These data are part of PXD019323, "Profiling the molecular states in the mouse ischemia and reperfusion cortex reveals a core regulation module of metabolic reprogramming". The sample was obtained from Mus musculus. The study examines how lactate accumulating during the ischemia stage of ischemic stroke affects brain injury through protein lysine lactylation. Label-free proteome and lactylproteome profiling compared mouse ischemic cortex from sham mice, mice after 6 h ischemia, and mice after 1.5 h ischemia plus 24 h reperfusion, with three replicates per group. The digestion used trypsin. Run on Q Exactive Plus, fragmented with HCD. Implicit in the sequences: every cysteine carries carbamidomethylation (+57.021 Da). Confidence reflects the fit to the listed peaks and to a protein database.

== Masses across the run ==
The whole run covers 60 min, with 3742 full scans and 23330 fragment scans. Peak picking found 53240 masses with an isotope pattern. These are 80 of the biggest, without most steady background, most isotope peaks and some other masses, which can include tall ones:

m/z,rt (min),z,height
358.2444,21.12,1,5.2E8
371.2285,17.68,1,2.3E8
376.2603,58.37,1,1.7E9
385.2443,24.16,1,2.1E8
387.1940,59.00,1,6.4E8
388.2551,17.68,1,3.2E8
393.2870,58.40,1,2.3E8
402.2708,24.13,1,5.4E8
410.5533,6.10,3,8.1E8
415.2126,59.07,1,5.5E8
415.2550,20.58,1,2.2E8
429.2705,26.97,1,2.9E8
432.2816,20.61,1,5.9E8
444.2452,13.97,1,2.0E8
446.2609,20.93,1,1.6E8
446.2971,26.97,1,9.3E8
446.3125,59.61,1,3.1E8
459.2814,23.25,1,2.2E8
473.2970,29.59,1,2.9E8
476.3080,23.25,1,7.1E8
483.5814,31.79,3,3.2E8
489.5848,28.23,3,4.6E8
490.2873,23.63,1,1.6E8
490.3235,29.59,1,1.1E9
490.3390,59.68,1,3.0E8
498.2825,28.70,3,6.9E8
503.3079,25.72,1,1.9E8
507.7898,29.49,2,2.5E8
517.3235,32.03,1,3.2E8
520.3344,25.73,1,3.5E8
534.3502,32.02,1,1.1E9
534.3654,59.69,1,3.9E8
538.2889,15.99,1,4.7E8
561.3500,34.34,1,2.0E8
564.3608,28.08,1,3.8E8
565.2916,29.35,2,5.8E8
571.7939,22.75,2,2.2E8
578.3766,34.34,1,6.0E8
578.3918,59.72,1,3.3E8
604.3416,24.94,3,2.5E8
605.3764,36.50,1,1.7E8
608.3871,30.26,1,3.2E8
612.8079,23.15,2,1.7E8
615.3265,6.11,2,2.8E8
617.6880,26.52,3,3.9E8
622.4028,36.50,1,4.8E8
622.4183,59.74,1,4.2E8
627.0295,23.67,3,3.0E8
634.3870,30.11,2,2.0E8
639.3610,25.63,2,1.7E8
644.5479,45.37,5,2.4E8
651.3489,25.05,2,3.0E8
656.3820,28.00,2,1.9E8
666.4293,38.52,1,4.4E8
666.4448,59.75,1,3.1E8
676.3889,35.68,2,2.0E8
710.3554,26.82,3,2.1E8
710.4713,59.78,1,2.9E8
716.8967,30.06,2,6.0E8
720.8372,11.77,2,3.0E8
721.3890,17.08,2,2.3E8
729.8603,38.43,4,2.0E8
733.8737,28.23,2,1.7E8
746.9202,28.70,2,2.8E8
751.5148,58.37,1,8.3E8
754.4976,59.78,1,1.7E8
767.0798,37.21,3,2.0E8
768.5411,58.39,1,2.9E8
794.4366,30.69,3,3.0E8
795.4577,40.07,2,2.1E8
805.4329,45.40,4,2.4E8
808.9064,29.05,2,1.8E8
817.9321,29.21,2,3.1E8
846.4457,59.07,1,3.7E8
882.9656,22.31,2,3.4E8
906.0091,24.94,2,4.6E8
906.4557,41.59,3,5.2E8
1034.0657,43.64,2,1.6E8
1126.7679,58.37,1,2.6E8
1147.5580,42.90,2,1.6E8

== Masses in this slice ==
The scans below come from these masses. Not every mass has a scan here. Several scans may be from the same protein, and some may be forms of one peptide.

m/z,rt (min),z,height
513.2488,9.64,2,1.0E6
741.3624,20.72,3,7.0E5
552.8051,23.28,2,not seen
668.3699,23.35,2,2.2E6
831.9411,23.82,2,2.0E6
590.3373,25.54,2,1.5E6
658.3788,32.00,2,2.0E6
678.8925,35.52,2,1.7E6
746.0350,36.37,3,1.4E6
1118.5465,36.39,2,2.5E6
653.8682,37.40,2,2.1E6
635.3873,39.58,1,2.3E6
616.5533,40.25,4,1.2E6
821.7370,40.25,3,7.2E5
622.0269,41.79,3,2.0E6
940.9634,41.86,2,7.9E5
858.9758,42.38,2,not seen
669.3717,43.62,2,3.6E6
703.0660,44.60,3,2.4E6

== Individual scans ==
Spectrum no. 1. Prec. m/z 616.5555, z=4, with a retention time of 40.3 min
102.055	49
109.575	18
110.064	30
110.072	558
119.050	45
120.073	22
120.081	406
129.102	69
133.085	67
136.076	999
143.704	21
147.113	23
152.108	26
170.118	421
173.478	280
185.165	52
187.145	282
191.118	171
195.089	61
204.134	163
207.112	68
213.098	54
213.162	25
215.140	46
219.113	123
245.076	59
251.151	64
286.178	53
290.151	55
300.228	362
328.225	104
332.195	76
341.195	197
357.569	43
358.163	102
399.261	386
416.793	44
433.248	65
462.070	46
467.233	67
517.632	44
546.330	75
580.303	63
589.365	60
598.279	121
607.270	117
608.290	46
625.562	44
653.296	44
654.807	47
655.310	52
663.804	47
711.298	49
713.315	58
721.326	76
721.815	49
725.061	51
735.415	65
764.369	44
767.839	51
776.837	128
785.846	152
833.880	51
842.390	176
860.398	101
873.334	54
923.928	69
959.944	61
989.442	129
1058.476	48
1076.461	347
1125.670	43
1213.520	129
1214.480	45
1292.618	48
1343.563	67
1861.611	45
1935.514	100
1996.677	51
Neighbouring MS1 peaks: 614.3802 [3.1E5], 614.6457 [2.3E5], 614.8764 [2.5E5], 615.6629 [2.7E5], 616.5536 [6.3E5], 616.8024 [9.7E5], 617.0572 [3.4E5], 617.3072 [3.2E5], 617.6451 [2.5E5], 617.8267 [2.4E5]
Fragment matches:
102.055,E immonium
110.072,H immonium
120.081,F immonium
129.102,y1-H2O
136.076,Y immonium
147.113,y1
187.145,a1
191.118,int(AF-CO)
195.089,int(HG)
204.134,y2
219.113,int(AF)
245.076,int(ED)
251.151,int(LH)
290.151,int(AFA)
300.228,a2
328.225,b2
341.195,y3
358.163,int(LED)
399.261,b3
546.330,b4
607.270,y10++
654.807,y11-H2O++
655.310,y11-NH3++
663.804,y11++
713.315,y6
721.326,y12++
776.837,y13-H2O++
785.846,y13++
833.880,y14-NH3++
842.390,y14++
860.398,y7
923.928,y15++
989.442,y8
1058.476,y9-H2O
1076.461,y9
1213.520,y10
Candidate sequences:
* K[hydroxyisobutyryl]LAFAYLEDLHSEFDEQHGK (0.90)
Protein: Vesicle-trafficking protein SEC22b (Sec22b, O08547)

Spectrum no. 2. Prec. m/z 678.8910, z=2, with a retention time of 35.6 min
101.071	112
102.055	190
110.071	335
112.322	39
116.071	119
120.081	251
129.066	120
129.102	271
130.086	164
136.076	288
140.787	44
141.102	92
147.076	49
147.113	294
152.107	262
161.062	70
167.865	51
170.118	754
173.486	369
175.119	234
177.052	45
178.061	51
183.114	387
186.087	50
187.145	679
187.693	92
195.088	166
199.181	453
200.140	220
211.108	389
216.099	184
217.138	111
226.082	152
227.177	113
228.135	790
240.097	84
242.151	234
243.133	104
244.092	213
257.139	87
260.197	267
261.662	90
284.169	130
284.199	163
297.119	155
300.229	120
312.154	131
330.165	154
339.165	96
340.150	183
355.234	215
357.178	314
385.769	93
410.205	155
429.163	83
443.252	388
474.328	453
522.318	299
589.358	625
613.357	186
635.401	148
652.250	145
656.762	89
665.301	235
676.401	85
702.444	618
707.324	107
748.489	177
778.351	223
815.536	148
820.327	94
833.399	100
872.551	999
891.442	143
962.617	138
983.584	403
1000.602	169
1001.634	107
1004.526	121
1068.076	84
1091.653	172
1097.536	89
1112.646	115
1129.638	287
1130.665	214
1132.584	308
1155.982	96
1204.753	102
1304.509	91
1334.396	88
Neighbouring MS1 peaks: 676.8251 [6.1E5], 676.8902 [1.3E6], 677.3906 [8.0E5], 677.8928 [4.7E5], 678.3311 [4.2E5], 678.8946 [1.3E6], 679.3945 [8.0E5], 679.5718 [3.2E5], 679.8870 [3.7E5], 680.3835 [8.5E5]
Fragment matches:
101.071,Q immonium
102.055,E immonium
129.102,y1-H2O
130.086,y1-NH3
147.113,y1
200.140,a2
211.108,b2-NH3
228.135,b2
260.197,y2
284.199,int(GLL)
339.165,b3-H2O
340.150,b3-NH3
357.178,b3
443.252,int(LDK[hydroxyisobutyryl])
474.328,y3
589.358,y4
702.444,y5
815.536,y6
872.551,y7
983.584,y8-NH3
1000.602,y8
1129.638,y9
Candidate sequences:
* LNEQGLLDK[hydroxyisobutyryl]LK (0.90)
Protein: Glutamate receptor 2 (Gria2, P23819)

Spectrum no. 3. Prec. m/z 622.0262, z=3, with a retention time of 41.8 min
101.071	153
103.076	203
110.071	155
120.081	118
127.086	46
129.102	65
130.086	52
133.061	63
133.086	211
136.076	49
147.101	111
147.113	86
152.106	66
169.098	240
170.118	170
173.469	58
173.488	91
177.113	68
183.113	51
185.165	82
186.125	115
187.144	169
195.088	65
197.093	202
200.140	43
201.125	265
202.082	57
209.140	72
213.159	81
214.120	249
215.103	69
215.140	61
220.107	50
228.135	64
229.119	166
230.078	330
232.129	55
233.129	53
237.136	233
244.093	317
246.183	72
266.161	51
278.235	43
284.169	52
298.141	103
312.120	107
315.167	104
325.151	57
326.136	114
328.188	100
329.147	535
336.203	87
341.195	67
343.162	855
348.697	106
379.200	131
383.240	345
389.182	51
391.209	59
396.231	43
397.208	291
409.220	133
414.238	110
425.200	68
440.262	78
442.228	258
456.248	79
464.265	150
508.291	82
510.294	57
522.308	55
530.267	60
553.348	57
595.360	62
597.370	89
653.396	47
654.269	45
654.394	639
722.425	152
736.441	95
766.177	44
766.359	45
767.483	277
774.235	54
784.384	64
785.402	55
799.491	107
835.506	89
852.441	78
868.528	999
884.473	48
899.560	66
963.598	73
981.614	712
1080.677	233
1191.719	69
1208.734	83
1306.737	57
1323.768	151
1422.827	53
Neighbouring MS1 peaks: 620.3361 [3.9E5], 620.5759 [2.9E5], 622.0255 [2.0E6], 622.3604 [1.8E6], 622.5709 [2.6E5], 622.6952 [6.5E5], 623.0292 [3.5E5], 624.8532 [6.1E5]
Fragment matches:
101.071,Q immonium
110.071,H immonium
129.102,y1-H2O
130.086,y1-NH3
147.113,y1
185.165,int(IV-CO)
186.125,a2
187.144,int(IT-CO)
197.093,b2-NH3
200.140,int(QV-CO)
201.125,int(DI-CO)
202.082,int(ND-CO)
209.140,int(HV-CO)
213.159,int(IV)
214.120,b2
215.103,int(VD)
215.140,int(IT)
228.135,int(QV)
229.119,int(DI)
230.078,int(ND)
237.136,int(HV)
244.093,int(DQ)
246.183,y2
312.120,b3-NH3
328.188,int(DIV)
329.147,b3
343.162,int(NDI)
383.240,y3
409.220,int(GK[hydroxyisobutyryl]H)
414.238,a4
425.200,b4-NH3
442.228,b4
456.248,int(IVDQ)
508.291,int(GK[hydroxyisobutyryl]HV)
522.308,int(IGK[hydroxyisobutyryl]H)
597.370,y4
654.394,y5
766.359,b7-H2O
767.483,y6
784.384,b7
868.528,y7
963.598,y8-H2O
981.614,y8
1080.677,y9
1191.719,y10-NH3
1208.734,y10
1306.737,y11-NH3
1323.768,y11
1422.827,y12
Candidate sequences:
* VNDIVDQVITIGK[hydroxyisobutyryl]HVK (0.90)
Protein: Glutamate receptor 2 (Gria2, P23819)

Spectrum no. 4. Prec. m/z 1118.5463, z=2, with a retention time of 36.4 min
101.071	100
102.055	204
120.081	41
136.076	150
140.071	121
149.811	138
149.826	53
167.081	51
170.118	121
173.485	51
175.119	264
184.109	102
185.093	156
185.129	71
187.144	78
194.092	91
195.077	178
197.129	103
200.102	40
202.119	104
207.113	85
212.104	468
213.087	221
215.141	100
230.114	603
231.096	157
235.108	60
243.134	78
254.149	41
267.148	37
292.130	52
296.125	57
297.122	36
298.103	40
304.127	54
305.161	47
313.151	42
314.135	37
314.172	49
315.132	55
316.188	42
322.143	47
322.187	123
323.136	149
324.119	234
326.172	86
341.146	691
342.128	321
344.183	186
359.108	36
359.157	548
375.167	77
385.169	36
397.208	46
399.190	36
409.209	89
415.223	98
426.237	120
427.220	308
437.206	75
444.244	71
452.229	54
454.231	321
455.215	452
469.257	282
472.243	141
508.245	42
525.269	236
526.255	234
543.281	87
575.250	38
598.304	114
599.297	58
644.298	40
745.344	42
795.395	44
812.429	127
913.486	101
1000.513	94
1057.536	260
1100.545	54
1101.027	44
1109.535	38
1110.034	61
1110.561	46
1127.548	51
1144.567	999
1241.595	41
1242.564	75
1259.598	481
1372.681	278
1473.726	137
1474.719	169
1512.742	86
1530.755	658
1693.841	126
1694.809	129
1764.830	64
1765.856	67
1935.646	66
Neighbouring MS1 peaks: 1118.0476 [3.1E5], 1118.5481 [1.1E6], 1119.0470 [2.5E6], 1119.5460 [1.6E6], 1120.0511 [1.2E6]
Fragment matches:
101.071,a1
102.055,E immonium
120.081,F immonium
136.076,Y immonium
175.119,y1
185.129,int(IA)
187.144,int(TL-CO)
197.129,int(TL-H2O)
202.119,a2
207.113,int(AY-CO)
212.104,b2-H2O
213.087,b2-NH3
215.141,int(TL)
230.114,b2
235.108,int(AY)
243.134,int(EI)
292.130,int(AYG)
305.161,y2-NH3
314.172,int(EIA)
316.188,int(TK[hydroxyisobutyryl])
322.143,int(YGT)
322.187,y2
326.172,int(K[hydroxyisobutyryl]E-H2O)
341.146,b3-H2O
342.128,b3-NH3
344.183,int(K[hydroxyisobutyryl]E)
359.157,b3
415.223,int(TEIA)
444.244,a4
452.229,y3-NH3
454.231,b4-H2O
455.215,b4-NH3
469.257,y3
472.243,b4
525.269,b5-H2O
526.255,b5-NH3
543.281,b5
598.304,y4
812.429,y5
913.486,y6
1000.513,y7
1057.536,y8
1109.535,parent-H2O++
1110.034,parent-NH3++
1127.548,y9-NH3
1144.567,y9
1241.595,y10-H2O
1242.564,y10-NH3
1259.598,y10
1372.681,y11
1473.726,y12
1474.719,y12 13C
1512.742,y13-H2O
1530.755,y13
1764.830,y15
Candidate sequences:
* QTEIAYGTLDSGSTK[hydroxyisobutyryl]EFFR (0.90)
Protein: Glutamate receptor 2 (Gria2, P23819) (or a close relative)

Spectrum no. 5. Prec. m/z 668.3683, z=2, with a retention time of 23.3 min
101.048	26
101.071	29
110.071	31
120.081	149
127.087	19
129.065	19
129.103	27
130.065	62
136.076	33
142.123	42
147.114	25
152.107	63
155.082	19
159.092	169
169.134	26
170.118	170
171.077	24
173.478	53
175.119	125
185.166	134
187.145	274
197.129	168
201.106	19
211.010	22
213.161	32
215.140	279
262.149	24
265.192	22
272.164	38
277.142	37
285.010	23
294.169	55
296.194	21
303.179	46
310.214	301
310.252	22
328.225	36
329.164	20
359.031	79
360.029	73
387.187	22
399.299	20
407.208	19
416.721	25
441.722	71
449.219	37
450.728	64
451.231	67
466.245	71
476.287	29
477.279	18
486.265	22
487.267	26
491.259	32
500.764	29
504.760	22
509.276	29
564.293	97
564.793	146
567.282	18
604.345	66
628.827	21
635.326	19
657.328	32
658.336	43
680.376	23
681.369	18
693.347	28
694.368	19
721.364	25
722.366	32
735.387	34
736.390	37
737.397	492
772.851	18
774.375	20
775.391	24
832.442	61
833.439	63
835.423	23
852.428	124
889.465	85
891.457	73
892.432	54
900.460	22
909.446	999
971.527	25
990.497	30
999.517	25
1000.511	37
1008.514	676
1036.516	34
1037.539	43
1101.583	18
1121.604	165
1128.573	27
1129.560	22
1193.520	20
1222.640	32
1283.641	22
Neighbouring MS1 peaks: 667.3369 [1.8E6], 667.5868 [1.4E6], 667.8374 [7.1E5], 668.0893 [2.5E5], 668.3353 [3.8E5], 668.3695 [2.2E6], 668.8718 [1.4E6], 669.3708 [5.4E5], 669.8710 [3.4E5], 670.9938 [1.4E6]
Fragment matches:
101.071,int(GA-CO)
129.065,int(GA)
136.076,Y immonium
175.119,y1
185.166,int(IV-CO)
187.145,a2
197.129,b2-H2O
213.161,int(IV)
215.140,b2
272.164,int(GK[hydroxyisobutyryl])
303.179,y3
310.214,b3-H2O
328.225,b3
387.187,int(DGK[hydroxyisobutyryl])
449.219,y4-NH3
466.245,y4
504.760,y9++
680.376,y5
737.397,y6
852.428,y7
909.446,y8
990.497,y9-H2O
1008.514,y9
1121.604,y10
1222.640,y11
Candidate sequences:
* LTIVGDGK[hydroxyisobutyryl]YGAR (0.90)
Protein: Glutamate receptor 2 (Gria2, P23819)

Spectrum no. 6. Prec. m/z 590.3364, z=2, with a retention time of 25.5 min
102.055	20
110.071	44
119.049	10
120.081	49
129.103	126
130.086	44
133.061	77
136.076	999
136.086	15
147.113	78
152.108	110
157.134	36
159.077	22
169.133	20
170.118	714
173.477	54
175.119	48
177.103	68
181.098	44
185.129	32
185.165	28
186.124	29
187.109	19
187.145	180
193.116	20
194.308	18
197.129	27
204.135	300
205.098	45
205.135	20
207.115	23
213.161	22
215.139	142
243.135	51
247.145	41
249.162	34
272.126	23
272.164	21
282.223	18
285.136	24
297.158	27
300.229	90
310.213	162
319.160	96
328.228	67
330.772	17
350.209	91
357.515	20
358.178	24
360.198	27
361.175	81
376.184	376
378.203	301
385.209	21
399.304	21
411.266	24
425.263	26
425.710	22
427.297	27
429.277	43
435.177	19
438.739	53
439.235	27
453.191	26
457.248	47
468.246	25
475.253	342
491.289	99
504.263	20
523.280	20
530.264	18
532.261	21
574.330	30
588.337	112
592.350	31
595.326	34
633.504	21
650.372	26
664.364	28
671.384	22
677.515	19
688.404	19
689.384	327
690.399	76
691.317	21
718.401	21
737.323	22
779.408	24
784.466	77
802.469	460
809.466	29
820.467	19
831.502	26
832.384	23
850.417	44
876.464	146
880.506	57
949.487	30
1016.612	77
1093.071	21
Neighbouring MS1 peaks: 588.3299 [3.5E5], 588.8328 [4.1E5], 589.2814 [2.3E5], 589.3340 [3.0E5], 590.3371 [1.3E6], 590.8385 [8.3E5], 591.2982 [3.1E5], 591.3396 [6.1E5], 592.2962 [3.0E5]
Fragment matches:
129.103,y1-H2O
130.086,y1-NH3
136.076,Y immonium
147.113,y1
185.165,int(IV-CO)
186.124,y2-H2O
187.109,y2-NH3
187.145,int(LT-CO)
197.129,int(LT-H2O)
204.135,y2
213.161,int(IV)
215.139,int(LT)
272.126,int(VGD)
319.160,y3
350.209,a2
361.175,b2-NH3
376.184,y4
378.203,b2
385.209,int(IVGD)
475.253,y5
491.289,b3
574.330,b4-H2O
588.337,y6
689.384,y7
784.466,y8-H2O
802.469,y8
Candidate sequences:
* YK[hydroxyisobutyryl]LTIVGDGK (0.90)
Protein: Glutamate receptor 2 (Gria2, P23819)

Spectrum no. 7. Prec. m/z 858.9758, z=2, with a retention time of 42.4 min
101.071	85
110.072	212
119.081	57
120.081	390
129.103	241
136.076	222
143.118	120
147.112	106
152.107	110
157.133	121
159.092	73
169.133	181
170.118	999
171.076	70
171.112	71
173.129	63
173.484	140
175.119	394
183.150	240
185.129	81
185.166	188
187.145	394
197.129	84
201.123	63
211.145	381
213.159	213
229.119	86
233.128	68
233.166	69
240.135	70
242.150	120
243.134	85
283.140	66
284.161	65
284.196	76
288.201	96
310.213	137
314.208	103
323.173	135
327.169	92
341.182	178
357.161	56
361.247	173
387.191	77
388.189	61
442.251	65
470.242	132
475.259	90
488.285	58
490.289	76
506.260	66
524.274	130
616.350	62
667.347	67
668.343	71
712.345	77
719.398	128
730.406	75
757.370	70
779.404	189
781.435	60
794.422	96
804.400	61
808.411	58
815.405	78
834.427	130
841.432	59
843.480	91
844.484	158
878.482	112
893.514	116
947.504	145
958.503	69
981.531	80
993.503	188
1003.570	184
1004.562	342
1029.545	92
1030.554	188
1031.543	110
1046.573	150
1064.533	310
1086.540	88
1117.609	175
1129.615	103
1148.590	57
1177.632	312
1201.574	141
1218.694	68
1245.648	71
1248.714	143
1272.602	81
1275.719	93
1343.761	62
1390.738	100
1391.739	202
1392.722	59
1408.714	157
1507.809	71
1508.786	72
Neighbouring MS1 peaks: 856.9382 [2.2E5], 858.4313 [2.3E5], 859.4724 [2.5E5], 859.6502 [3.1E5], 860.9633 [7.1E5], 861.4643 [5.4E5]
Fragment matches:
101.071,Q immonium
129.103,y1-H2O
143.118,a2
147.112,y1
171.112,b2
240.135,b3-H2O
341.182,b4-H2O
361.247,y2
490.289,y3
719.398,y6
730.406,y13++
834.427,y7
947.504,y8
981.531,b10-NH3
1029.545,y9-NH3
1046.573,y9
1117.609,y10
1245.648,y11
Candidate sequences:
* GLSTLQAVLDSAAEK[hydroxyisobutyryl]K (0.40)
Protein: Glutamate receptor 2 (Gria2, P23819), if the peptide is right

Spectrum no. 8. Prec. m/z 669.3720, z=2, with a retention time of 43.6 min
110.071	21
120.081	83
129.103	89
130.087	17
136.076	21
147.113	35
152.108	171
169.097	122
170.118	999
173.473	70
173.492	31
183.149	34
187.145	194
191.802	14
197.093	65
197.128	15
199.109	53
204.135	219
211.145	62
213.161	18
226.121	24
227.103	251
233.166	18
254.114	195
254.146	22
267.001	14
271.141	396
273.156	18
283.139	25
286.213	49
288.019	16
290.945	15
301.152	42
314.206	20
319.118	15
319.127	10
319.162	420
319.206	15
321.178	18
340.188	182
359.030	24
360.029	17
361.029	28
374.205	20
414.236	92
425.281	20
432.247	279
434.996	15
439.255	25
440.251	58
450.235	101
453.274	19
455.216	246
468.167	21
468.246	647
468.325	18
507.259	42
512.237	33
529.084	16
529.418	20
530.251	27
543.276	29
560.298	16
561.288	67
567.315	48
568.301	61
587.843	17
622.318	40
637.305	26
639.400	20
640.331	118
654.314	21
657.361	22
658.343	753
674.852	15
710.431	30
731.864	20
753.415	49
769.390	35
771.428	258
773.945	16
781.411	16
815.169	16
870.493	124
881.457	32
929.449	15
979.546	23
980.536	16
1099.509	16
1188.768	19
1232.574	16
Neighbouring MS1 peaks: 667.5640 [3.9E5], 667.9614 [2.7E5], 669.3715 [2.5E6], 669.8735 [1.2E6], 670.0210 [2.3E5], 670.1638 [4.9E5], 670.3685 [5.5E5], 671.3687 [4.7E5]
Fragment matches:
120.081,F immonium
129.103,y1-H2O
130.087,y1-NH3
147.113,y1
321.178,y3
450.235,y4-H2O
468.246,y4
567.315,y5
640.331,b5-H2O
658.343,b5
753.415,b6-H2O
771.428,b6
870.493,b7
Candidate sequences:
* TNK[Lactyl]ELLVFSSK (0.80)
Protein: A kinase anchor protein 11 (Akap11, E9Q777), if the peptide is right

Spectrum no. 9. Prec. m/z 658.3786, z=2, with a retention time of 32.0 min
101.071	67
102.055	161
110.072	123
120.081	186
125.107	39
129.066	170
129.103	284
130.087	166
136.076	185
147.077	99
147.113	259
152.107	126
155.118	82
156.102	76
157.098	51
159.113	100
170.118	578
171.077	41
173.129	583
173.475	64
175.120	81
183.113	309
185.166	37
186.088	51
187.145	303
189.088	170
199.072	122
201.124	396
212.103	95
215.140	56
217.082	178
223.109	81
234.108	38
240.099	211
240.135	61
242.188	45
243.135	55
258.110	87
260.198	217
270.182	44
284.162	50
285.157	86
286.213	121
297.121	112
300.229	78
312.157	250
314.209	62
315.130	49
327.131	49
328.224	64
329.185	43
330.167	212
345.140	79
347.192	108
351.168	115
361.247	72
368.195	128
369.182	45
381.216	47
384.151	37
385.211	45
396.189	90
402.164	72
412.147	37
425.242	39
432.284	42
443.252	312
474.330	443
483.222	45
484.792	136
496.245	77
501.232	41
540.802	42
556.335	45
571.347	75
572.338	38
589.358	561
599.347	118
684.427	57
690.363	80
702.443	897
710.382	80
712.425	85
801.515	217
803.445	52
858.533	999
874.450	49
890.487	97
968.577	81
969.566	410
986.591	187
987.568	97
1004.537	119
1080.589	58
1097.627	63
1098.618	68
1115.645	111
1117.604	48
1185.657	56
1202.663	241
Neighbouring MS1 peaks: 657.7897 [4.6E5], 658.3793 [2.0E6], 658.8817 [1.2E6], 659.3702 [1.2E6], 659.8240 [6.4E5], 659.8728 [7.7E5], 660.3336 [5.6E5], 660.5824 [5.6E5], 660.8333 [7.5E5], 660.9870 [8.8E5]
Fragment matches:
101.071,Q immonium
102.055,E immonium
129.103,y1-H2O
130.087,y1-NH3
147.113,y1
157.098,int(GV)
173.129,a2
183.113,b2-H2O
186.088,int(QG)
189.088,int(SE-CO)
199.072,int(SE-H2O)
201.124,b2
217.082,int(SE)
240.099,int(EQ-H2O)
242.188,y2-H2O
258.110,int(EQ)
260.198,y2
270.182,int(GVL)
285.157,int(QGV)
297.121,int(EQG-H2O)
300.229,int(K[hydroxyisobutyryl]L-CO)
312.157,b3-H2O
315.130,int(EQG)
327.131,int(SEQ-H2O)
328.224,int(K[hydroxyisobutyryl]L)
330.167,b3
345.140,int(SEQ)
385.211,int(GVLD)
402.164,int(SEQG)
443.252,int(LDK[hydroxyisobutyryl])
474.330,y3
484.792,y8-H2O++
556.335,int(LDK[hydroxyisobutyryl]L)
571.347,y4-H2O
589.358,y4
684.427,y5-H2O
702.443,y5
801.515,y6
858.533,y7
968.577,y8-H2O
969.566,y8-NH3
986.591,y8
1097.627,y9-H2O
1098.618,y9-NH3
1202.663,y10
Candidate sequences:
* LSEQGVLDK[hydroxyisobutyryl]LK (0.90)
Protein: a variant or close relative of Glutamate receptor 2 (Gria2, P23819)

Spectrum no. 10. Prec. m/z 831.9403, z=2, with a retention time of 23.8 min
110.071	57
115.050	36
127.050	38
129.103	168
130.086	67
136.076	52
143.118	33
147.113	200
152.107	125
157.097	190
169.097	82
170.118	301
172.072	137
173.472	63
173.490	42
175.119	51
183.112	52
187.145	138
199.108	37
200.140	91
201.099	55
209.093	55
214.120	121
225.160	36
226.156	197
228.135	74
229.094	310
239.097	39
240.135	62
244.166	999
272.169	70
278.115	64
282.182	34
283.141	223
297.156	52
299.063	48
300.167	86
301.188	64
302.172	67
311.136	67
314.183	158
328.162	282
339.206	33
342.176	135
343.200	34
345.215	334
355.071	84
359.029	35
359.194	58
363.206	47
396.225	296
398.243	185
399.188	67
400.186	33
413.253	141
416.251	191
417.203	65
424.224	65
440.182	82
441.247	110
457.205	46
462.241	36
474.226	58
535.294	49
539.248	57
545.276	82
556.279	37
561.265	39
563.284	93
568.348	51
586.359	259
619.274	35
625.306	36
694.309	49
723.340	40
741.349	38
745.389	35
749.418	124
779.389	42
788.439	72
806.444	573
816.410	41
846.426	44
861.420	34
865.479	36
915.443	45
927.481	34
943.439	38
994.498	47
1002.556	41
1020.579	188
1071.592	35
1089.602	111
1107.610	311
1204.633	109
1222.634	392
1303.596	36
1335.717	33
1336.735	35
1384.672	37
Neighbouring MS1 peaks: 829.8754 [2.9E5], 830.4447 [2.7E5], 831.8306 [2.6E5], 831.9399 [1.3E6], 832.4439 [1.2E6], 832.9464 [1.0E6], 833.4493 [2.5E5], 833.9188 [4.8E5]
Fragment matches:
115.050,int(GG)
129.103,a2
130.086,y1-NH3
136.076,Y immonium
147.113,y1
157.097,b2
172.072,int(GN)
199.108,int(TP)
200.140,int(NL-CO)
214.120,b3
226.156,y2-H2O
228.135,int(NL)
229.094,int(GGN)
244.166,y2
278.115,int(GYG)
300.167,a4
302.172,int(SK[hydroxyisobutyryl])
311.136,b4-NH3
328.162,b4
342.176,int(GGNL)
343.200,int(GIAT)
345.215,y3
359.194,int(SK[hydroxyisobutyryl]G)
398.243,y4-H2O
400.186,int(GNLD)
413.253,a5
416.251,y4
424.224,b5-NH3
441.247,b5
539.248,b6-NH3
556.279,b6
568.348,y6-H2O
586.359,y6
745.389,y14-NH3++
749.418,y7
788.439,y8-H2O
806.444,y8
1002.556,y9-H2O
1020.579,y9
1089.602,y10-H2O
1107.610,y10
1204.633,y11-H2O
1222.634,y11
1335.717,y12
Candidate sequences:
* VGGNLDSK[hydroxyisobutyryl]GYGIATPK (0.90)
Protein: Glutamate receptor 2 (Gria2, P23819) (or a close relative)

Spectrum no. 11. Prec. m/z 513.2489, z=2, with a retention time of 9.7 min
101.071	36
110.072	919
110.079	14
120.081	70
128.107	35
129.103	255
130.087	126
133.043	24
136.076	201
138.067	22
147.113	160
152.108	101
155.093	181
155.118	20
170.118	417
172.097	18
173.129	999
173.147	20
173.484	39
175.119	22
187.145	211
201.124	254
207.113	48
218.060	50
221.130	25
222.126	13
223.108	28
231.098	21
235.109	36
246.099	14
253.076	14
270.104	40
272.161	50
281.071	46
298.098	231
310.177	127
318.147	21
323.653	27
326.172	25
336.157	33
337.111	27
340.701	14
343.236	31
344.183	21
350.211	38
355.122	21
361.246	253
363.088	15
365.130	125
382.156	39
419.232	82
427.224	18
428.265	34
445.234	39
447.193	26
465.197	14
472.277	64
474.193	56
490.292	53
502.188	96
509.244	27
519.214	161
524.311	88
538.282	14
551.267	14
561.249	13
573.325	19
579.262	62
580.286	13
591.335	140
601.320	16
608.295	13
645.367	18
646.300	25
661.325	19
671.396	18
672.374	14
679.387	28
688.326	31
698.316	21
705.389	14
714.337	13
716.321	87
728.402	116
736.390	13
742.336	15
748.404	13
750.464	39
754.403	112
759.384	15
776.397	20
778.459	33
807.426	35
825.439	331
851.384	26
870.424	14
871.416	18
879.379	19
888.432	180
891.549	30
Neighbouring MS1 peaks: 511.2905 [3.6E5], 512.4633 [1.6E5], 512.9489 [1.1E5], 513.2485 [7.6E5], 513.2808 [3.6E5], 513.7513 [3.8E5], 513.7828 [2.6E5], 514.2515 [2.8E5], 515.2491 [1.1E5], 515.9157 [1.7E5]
Fragment matches:
110.072,H immonium
120.081,F immonium
129.103,y1-H2O
130.087,y1-NH3
133.043,C(cam) immonium
136.076,Y immonium
147.113,y1
270.104,a2
298.098,b2
310.177,y2
337.111,b3-H2O
355.122,b3
365.130,int(CGF)
419.232,int(GFK[hydroxyisobutyryl])
474.193,a4
502.188,b4
524.311,y3
579.262,int(CGFK[hydroxyisobutyryl])
688.326,a5
698.316,b5-H2O
716.321,b5
728.402,y5
851.384,a6
879.379,b6
888.432,y6
Candidate sequences:
* HCGFK[hydroxyisobutyryl]YK (0.90)
Protein: Glutamate receptor 2 (Gria2, P23819)

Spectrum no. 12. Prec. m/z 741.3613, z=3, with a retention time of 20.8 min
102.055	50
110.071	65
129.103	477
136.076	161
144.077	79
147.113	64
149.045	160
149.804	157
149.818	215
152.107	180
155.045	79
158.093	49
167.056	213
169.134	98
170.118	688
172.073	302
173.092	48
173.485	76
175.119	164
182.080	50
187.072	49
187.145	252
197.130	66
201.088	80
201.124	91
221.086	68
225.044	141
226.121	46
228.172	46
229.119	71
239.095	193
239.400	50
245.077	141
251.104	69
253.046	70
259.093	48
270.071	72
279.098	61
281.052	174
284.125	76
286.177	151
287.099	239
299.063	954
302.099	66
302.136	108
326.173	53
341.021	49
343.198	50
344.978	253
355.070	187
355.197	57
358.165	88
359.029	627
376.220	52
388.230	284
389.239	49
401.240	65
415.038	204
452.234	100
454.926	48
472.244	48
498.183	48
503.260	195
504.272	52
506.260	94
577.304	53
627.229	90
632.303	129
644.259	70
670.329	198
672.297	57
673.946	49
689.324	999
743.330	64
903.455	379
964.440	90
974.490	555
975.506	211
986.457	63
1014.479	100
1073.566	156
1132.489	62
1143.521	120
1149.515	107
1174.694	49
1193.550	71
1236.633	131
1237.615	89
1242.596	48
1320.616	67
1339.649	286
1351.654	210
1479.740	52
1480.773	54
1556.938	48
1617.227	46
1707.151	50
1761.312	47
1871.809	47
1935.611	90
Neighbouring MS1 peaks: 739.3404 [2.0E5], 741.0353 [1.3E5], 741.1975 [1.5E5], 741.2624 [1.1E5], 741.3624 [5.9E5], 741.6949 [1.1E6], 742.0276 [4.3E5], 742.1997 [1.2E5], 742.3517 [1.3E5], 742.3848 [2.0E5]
Fragment matches:
102.055,E immonium
136.076,Y immonium
144.077,a2
155.045,b2-NH3
158.093,y1-NH3
172.073,b2
175.119,y1
270.071,b3-NH3
287.099,b3
302.099,int(GED)
343.198,int(VKD)
358.165,int(LDE)
388.230,y3
452.234,y7++
472.244,int(DEVK)
498.183,b5-NH3
503.260,y4
506.260,int(VKDY)
627.229,b6-NH3
632.303,y5
644.259,b6
672.297,y6-NH3
689.324,y6
743.330,b7
903.455,y7
974.490,y8
986.457,b9
1073.566,y9
1132.489,b10-NH3
1149.515,b10
1236.633,y10
1351.654,y11
1479.740,y12
Candidate sequences:
* NGDLDEVKDYVAK[hydroxyisobutyryl]GEDVNR (0.90)
Protein: Myotrophin (Mtpn, P62774)

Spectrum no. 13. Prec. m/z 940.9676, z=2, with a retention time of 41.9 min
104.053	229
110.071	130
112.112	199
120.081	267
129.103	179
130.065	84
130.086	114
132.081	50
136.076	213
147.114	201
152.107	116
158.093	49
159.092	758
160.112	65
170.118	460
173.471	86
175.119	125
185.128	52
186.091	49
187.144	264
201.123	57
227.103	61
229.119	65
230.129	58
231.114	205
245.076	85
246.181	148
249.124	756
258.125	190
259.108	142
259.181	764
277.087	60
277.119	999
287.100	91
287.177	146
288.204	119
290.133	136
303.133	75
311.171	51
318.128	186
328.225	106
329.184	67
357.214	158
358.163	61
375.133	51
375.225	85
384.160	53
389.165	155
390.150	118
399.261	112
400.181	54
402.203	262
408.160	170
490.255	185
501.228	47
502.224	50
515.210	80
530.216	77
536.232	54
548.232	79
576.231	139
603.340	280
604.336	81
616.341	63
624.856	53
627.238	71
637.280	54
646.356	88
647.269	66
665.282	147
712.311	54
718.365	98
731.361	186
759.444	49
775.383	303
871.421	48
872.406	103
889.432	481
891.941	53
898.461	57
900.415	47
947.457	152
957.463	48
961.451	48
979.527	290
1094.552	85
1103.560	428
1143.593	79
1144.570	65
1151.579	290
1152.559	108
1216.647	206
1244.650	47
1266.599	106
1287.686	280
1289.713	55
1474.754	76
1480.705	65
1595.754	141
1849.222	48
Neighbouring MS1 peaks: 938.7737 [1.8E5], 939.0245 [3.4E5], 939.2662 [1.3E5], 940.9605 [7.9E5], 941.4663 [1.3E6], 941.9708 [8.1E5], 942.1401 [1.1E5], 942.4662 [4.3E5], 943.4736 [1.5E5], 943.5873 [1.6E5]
Fragment matches:
104.053,M immonium
120.081,F immonium
129.103,y1-H2O
130.086,y1-NH3
147.114,y1
159.092,W immonium
185.128,int(AL)
201.123,int(DL-CO)
229.119,int(DL)
230.129,int(WA-CO)
245.076,int(DE)
246.181,y2
249.124,a2
258.125,int(WA)
259.108,b2-H2O
277.119,b2
287.100,int(NGD)
290.133,int(MW-CO)
318.128,int(MW)
328.225,int(LK[hydroxyisobutyryl])
329.184,int(K[hydroxyisobutyryl]N)
357.214,y3-H2O
358.163,int(LDE)
375.225,y3
389.165,int(MWA)
390.150,b3-H2O
399.261,int(ALK[hydroxyisobutyryl])
408.160,b3
490.255,y4
536.232,int(FMWA)
576.231,b4-H2O
603.340,y5
637.280,a5
647.269,b5-H2O
665.282,b5
718.365,y6
775.383,y7
871.421,y8-H2O
872.406,y8-NH3
889.432,y8
1103.560,y9
1216.647,y10
1287.686,y11
Candidate sequences:
* EFMWALK[hydroxyisobutyryl]NGDLDEVK (0.90)
Protein: Myotrophin (Mtpn, P62774)

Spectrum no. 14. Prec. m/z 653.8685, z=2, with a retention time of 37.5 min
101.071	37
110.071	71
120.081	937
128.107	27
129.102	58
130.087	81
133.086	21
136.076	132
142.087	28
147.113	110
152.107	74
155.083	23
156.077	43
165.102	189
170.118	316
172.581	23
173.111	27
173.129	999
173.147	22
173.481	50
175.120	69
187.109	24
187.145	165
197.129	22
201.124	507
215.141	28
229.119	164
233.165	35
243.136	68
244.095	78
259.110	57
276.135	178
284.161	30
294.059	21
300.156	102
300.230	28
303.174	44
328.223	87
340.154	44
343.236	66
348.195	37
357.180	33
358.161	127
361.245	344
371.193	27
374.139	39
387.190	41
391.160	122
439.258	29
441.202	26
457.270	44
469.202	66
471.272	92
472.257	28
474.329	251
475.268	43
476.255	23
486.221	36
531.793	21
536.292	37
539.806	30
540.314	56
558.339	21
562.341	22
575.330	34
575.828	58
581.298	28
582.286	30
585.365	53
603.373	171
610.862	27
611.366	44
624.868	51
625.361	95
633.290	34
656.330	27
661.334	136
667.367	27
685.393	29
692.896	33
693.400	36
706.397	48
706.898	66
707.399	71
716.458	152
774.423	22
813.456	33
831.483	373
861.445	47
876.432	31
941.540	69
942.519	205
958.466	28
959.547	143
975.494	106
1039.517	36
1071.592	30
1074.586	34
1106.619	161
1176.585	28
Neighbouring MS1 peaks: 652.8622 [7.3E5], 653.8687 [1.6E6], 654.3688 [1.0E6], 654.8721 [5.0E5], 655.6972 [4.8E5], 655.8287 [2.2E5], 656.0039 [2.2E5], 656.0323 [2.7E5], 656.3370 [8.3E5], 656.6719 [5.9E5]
Fragment matches:
101.071,Q immonium
120.081,F immonium
129.102,y1-H2O
130.087,y1-NH3
147.113,y1
173.129,a2
201.124,b2
215.141,int(LE-CO)
229.119,int(DL)
243.136,int(LE)
244.095,int(QD)
276.135,int(FQ)
300.230,int(LK[hydroxyisobutyryl]-CO)
328.223,int(LK[hydroxyisobutyryl])
340.154,int(DLE-H2O)
343.236,y2-H2O
348.195,b3
357.180,int(QDL)
358.161,int(DLE)
361.245,y2
391.160,int(FQD)
439.258,int(ELK[hydroxyisobutyryl]-H2O)
457.270,int(ELK[hydroxyisobutyryl])
471.272,y7-H2O++
474.329,y3
476.255,b4
486.221,int(QDLE)
585.365,y4-H2O
603.373,y4
716.458,y5
831.483,y6
941.540,y7-H2O
942.519,y7-NH3
959.547,y7
1106.619,y8
Candidate sequences:
* SLFQDLELK[hydroxyisobutyryl]K (0.90)
Protein: Glutamate receptor 2 (Gria2, P23819)

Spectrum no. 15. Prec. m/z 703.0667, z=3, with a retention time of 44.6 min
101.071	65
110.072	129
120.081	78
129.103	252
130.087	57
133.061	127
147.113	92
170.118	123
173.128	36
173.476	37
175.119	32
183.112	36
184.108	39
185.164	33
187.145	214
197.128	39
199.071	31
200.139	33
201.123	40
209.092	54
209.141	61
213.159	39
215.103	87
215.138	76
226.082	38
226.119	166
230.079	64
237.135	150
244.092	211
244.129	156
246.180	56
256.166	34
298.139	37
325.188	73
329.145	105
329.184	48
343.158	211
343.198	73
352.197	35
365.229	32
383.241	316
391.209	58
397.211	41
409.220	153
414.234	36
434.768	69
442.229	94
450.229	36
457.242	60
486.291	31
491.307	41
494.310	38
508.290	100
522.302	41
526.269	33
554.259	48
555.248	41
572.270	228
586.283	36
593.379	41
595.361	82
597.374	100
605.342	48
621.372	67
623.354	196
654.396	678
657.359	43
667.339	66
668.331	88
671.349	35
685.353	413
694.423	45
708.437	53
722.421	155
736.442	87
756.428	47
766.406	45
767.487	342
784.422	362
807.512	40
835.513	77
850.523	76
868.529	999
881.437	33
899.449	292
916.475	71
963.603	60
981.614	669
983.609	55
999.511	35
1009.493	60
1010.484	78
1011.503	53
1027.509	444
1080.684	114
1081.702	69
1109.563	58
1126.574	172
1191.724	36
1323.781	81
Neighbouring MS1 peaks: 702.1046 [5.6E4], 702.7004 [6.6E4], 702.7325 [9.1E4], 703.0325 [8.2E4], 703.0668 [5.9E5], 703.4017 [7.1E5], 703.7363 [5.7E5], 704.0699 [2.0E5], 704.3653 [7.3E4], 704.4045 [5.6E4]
Relative to scan 3, the neutral mass is about 243.12 Da heavier. Recurring here: scan 3's y2, y3, y4, y5, y6, y7, y8 and y9. Shifted by that mass: scan 3's b2 to 457.242 (b4 here), b3 to 572.270 (b5 here), b4 to 685.353 (b6 here), b7 to 1027.509 (b9 here).
Fragment matches:
101.071,Q immonium
110.072,H immonium
129.103,y1-H2O
130.087,y1-NH3
147.113,y1
185.164,int(IV-CO)
187.145,int(IT-CO)
197.128,int(IT-H2O)
209.141,int(HV-CO)
213.159,int(IV)
215.103,int(VD)
215.138,int(IT)
226.119,b2-H2O
230.079,int(ND)
237.135,int(HV)
244.092,int(DQ)
244.129,b2
246.180,y2
325.188,b3-H2O
329.145,int(VND)
343.198,b3
352.197,int(K[hydroxyisobutyryl]H)
365.229,y3-H2O
383.241,y3
409.220,int(GK[hydroxyisobutyryl]H)
434.768,y7++
442.229,int(VNDI)
450.229,b8++
457.242,b4
486.291,int(TIGK[hydroxyisobutyryl])
491.307,y8++
508.290,int(GK[hydroxyisobutyryl]HV)
522.302,int(IGK[hydroxyisobutyryl]H)
554.259,b5-H2O
555.248,b5-NH3
572.270,b5
597.374,y4
654.396,y5
657.359,a6
667.339,b6-H2O
668.331,b6-NH3
685.353,b6
756.428,a7
766.406,b7-H2O
767.487,y6
784.422,b7
850.523,y7-H2O
868.529,y7
881.437,b8-H2O
899.449,b8
963.603,y8-H2O
981.614,y8
999.511,a9
1009.493,b9-H2O
1010.484,b9-NH3
1027.509,b9
1080.684,y9
1126.574,b10
1191.724,y10-NH3
Candidate sequences:
* DKVNDIVDQVITIGK[hydroxyisobutyryl]HVK (0.90)
Protein: Glutamate receptor 2 (Gria2, P23819)

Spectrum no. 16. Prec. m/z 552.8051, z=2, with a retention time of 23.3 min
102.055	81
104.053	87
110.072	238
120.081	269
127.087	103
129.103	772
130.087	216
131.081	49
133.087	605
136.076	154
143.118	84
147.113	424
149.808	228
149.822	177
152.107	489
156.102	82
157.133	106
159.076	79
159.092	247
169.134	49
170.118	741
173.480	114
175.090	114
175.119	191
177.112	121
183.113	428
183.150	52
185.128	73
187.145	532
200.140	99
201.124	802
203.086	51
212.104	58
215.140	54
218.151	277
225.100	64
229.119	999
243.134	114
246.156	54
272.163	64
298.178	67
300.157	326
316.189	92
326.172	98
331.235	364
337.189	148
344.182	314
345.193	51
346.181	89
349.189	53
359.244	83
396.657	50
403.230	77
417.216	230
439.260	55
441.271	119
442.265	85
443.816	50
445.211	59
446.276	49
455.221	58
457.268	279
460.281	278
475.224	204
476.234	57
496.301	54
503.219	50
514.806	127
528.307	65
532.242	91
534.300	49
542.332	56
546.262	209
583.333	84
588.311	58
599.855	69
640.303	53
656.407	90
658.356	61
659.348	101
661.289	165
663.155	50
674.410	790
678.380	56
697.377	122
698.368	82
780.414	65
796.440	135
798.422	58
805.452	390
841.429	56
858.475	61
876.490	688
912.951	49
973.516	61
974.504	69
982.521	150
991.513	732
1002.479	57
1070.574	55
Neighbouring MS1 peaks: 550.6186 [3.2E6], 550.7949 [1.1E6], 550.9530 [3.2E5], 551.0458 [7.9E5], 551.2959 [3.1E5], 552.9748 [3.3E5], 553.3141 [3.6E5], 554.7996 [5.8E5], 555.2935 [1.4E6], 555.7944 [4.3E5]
Fragment matches:
102.055,E immonium
104.053,M immonium
129.103,y1-H2O
130.087,y1-NH3
147.113,y1
200.140,y2-H2O
201.124,a2
218.151,y2
229.119,b2
272.163,a3
300.157,b3
331.235,y3
403.230,y6++
417.216,int(AMK[hydroxyisobutyryl])
439.260,int(K[hydroxyisobutyryl]EL-H2O)
442.265,y4-H2O
457.268,int(K[hydroxyisobutyryl]EL)
460.281,y4
475.224,int(MK[hydroxyisobutyryl]E)
528.307,int(K[hydroxyisobutyryl]ELA)
532.242,int(DAMK[hydroxyisobutyryl])
546.262,int(AMK[hydroxyisobutyryl]E)
588.311,int(MK[hydroxyisobutyryl]EL)
656.407,y5-H2O
674.410,y5
805.452,y6
858.475,y7-H2O
876.490,y7
991.513,y8
Candidate sequences:
* LDAMK[hydroxyisobutyryl]ELAK (0.90)
Protein: Isoform 2 of Engulfment and cell motility protein 2 (Elmo2, Q8BHL5-2) (or a close relative)

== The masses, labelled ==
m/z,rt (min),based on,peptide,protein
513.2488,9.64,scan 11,HCGFK[hydroxyisobutyryl]YK,Gria2
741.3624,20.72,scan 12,NGDLDEVKDYVAK[hydroxyisobutyryl]GEDVNR,Mtpn
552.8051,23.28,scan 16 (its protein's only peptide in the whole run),LDAMK[hydroxyisobutyryl]ELAK,Elmo2 (or a close relative) (rests on one peptide)
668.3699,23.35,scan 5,LTIVGDGK[hydroxyisobutyryl]YGAR,Gria2
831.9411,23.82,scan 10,VGGNLDSK[hydroxyisobutyryl]GYGIATPK,Gria2 (or a close relative)
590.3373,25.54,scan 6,YK[hydroxyisobutyryl]LTIVGDGK,Gria2
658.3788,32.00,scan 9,LSEQGVLDK[hydroxyisobutyryl]LK,a variant or close relative of Gria2
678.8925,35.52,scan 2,LNEQGLLDK[hydroxyisobutyryl]LK,Gria2
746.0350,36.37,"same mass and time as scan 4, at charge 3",QTEIAYGTLDSGSTK[hydroxyisobutyryl]EFFR,Gria2 (or a close relative)
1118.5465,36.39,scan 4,QTEIAYGTLDSGSTK[hydroxyisobutyryl]EFFR,Gria2 (or a close relative)
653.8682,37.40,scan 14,SLFQDLELK[hydroxyisobutyryl]K,Gria2
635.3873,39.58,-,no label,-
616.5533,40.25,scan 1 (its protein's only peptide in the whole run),K[hydroxyisobutyryl]LAFAYLEDLHSEFDEQHGK,Sec22b (rests on one peptide)
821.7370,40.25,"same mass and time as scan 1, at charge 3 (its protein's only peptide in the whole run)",K[hydroxyisobutyryl]LAFAYLEDLHSEFDEQHGK,Sec22b (rests on one peptide)
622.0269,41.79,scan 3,VNDIVDQVITIGK[hydroxyisobutyryl]HVK,Gria2
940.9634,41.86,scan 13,EFMWALK[hydroxyisobutyryl]NGDLDEVK,Mtpn
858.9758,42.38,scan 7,GLSTLQAVLDSAAEK[hydroxyisobutyryl]K (only a guess),"Gria2, if the peptide is right"
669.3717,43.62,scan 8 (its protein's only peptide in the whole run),TNK[Lactyl]ELLVFSSK (uncertain),"Akap11, if the peptide is right (rests on one peptide)"
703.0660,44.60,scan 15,DKVNDIVDQVITIGK[hydroxyisobutyryl]HVK,Gria2

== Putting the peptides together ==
- Scans 2, 3, 4, 5, 6, 9, 10, 11, 14 and 15: 10 peptides of Glutamate receptor 2 (Gria2, P23819) or of its close relatives. Scan 7 may belong here too.
- Scans 12 and 13: 2 peptides of Myotrophin (Mtpn, P62774). These scans cover residues 5-30 of its 118 residues.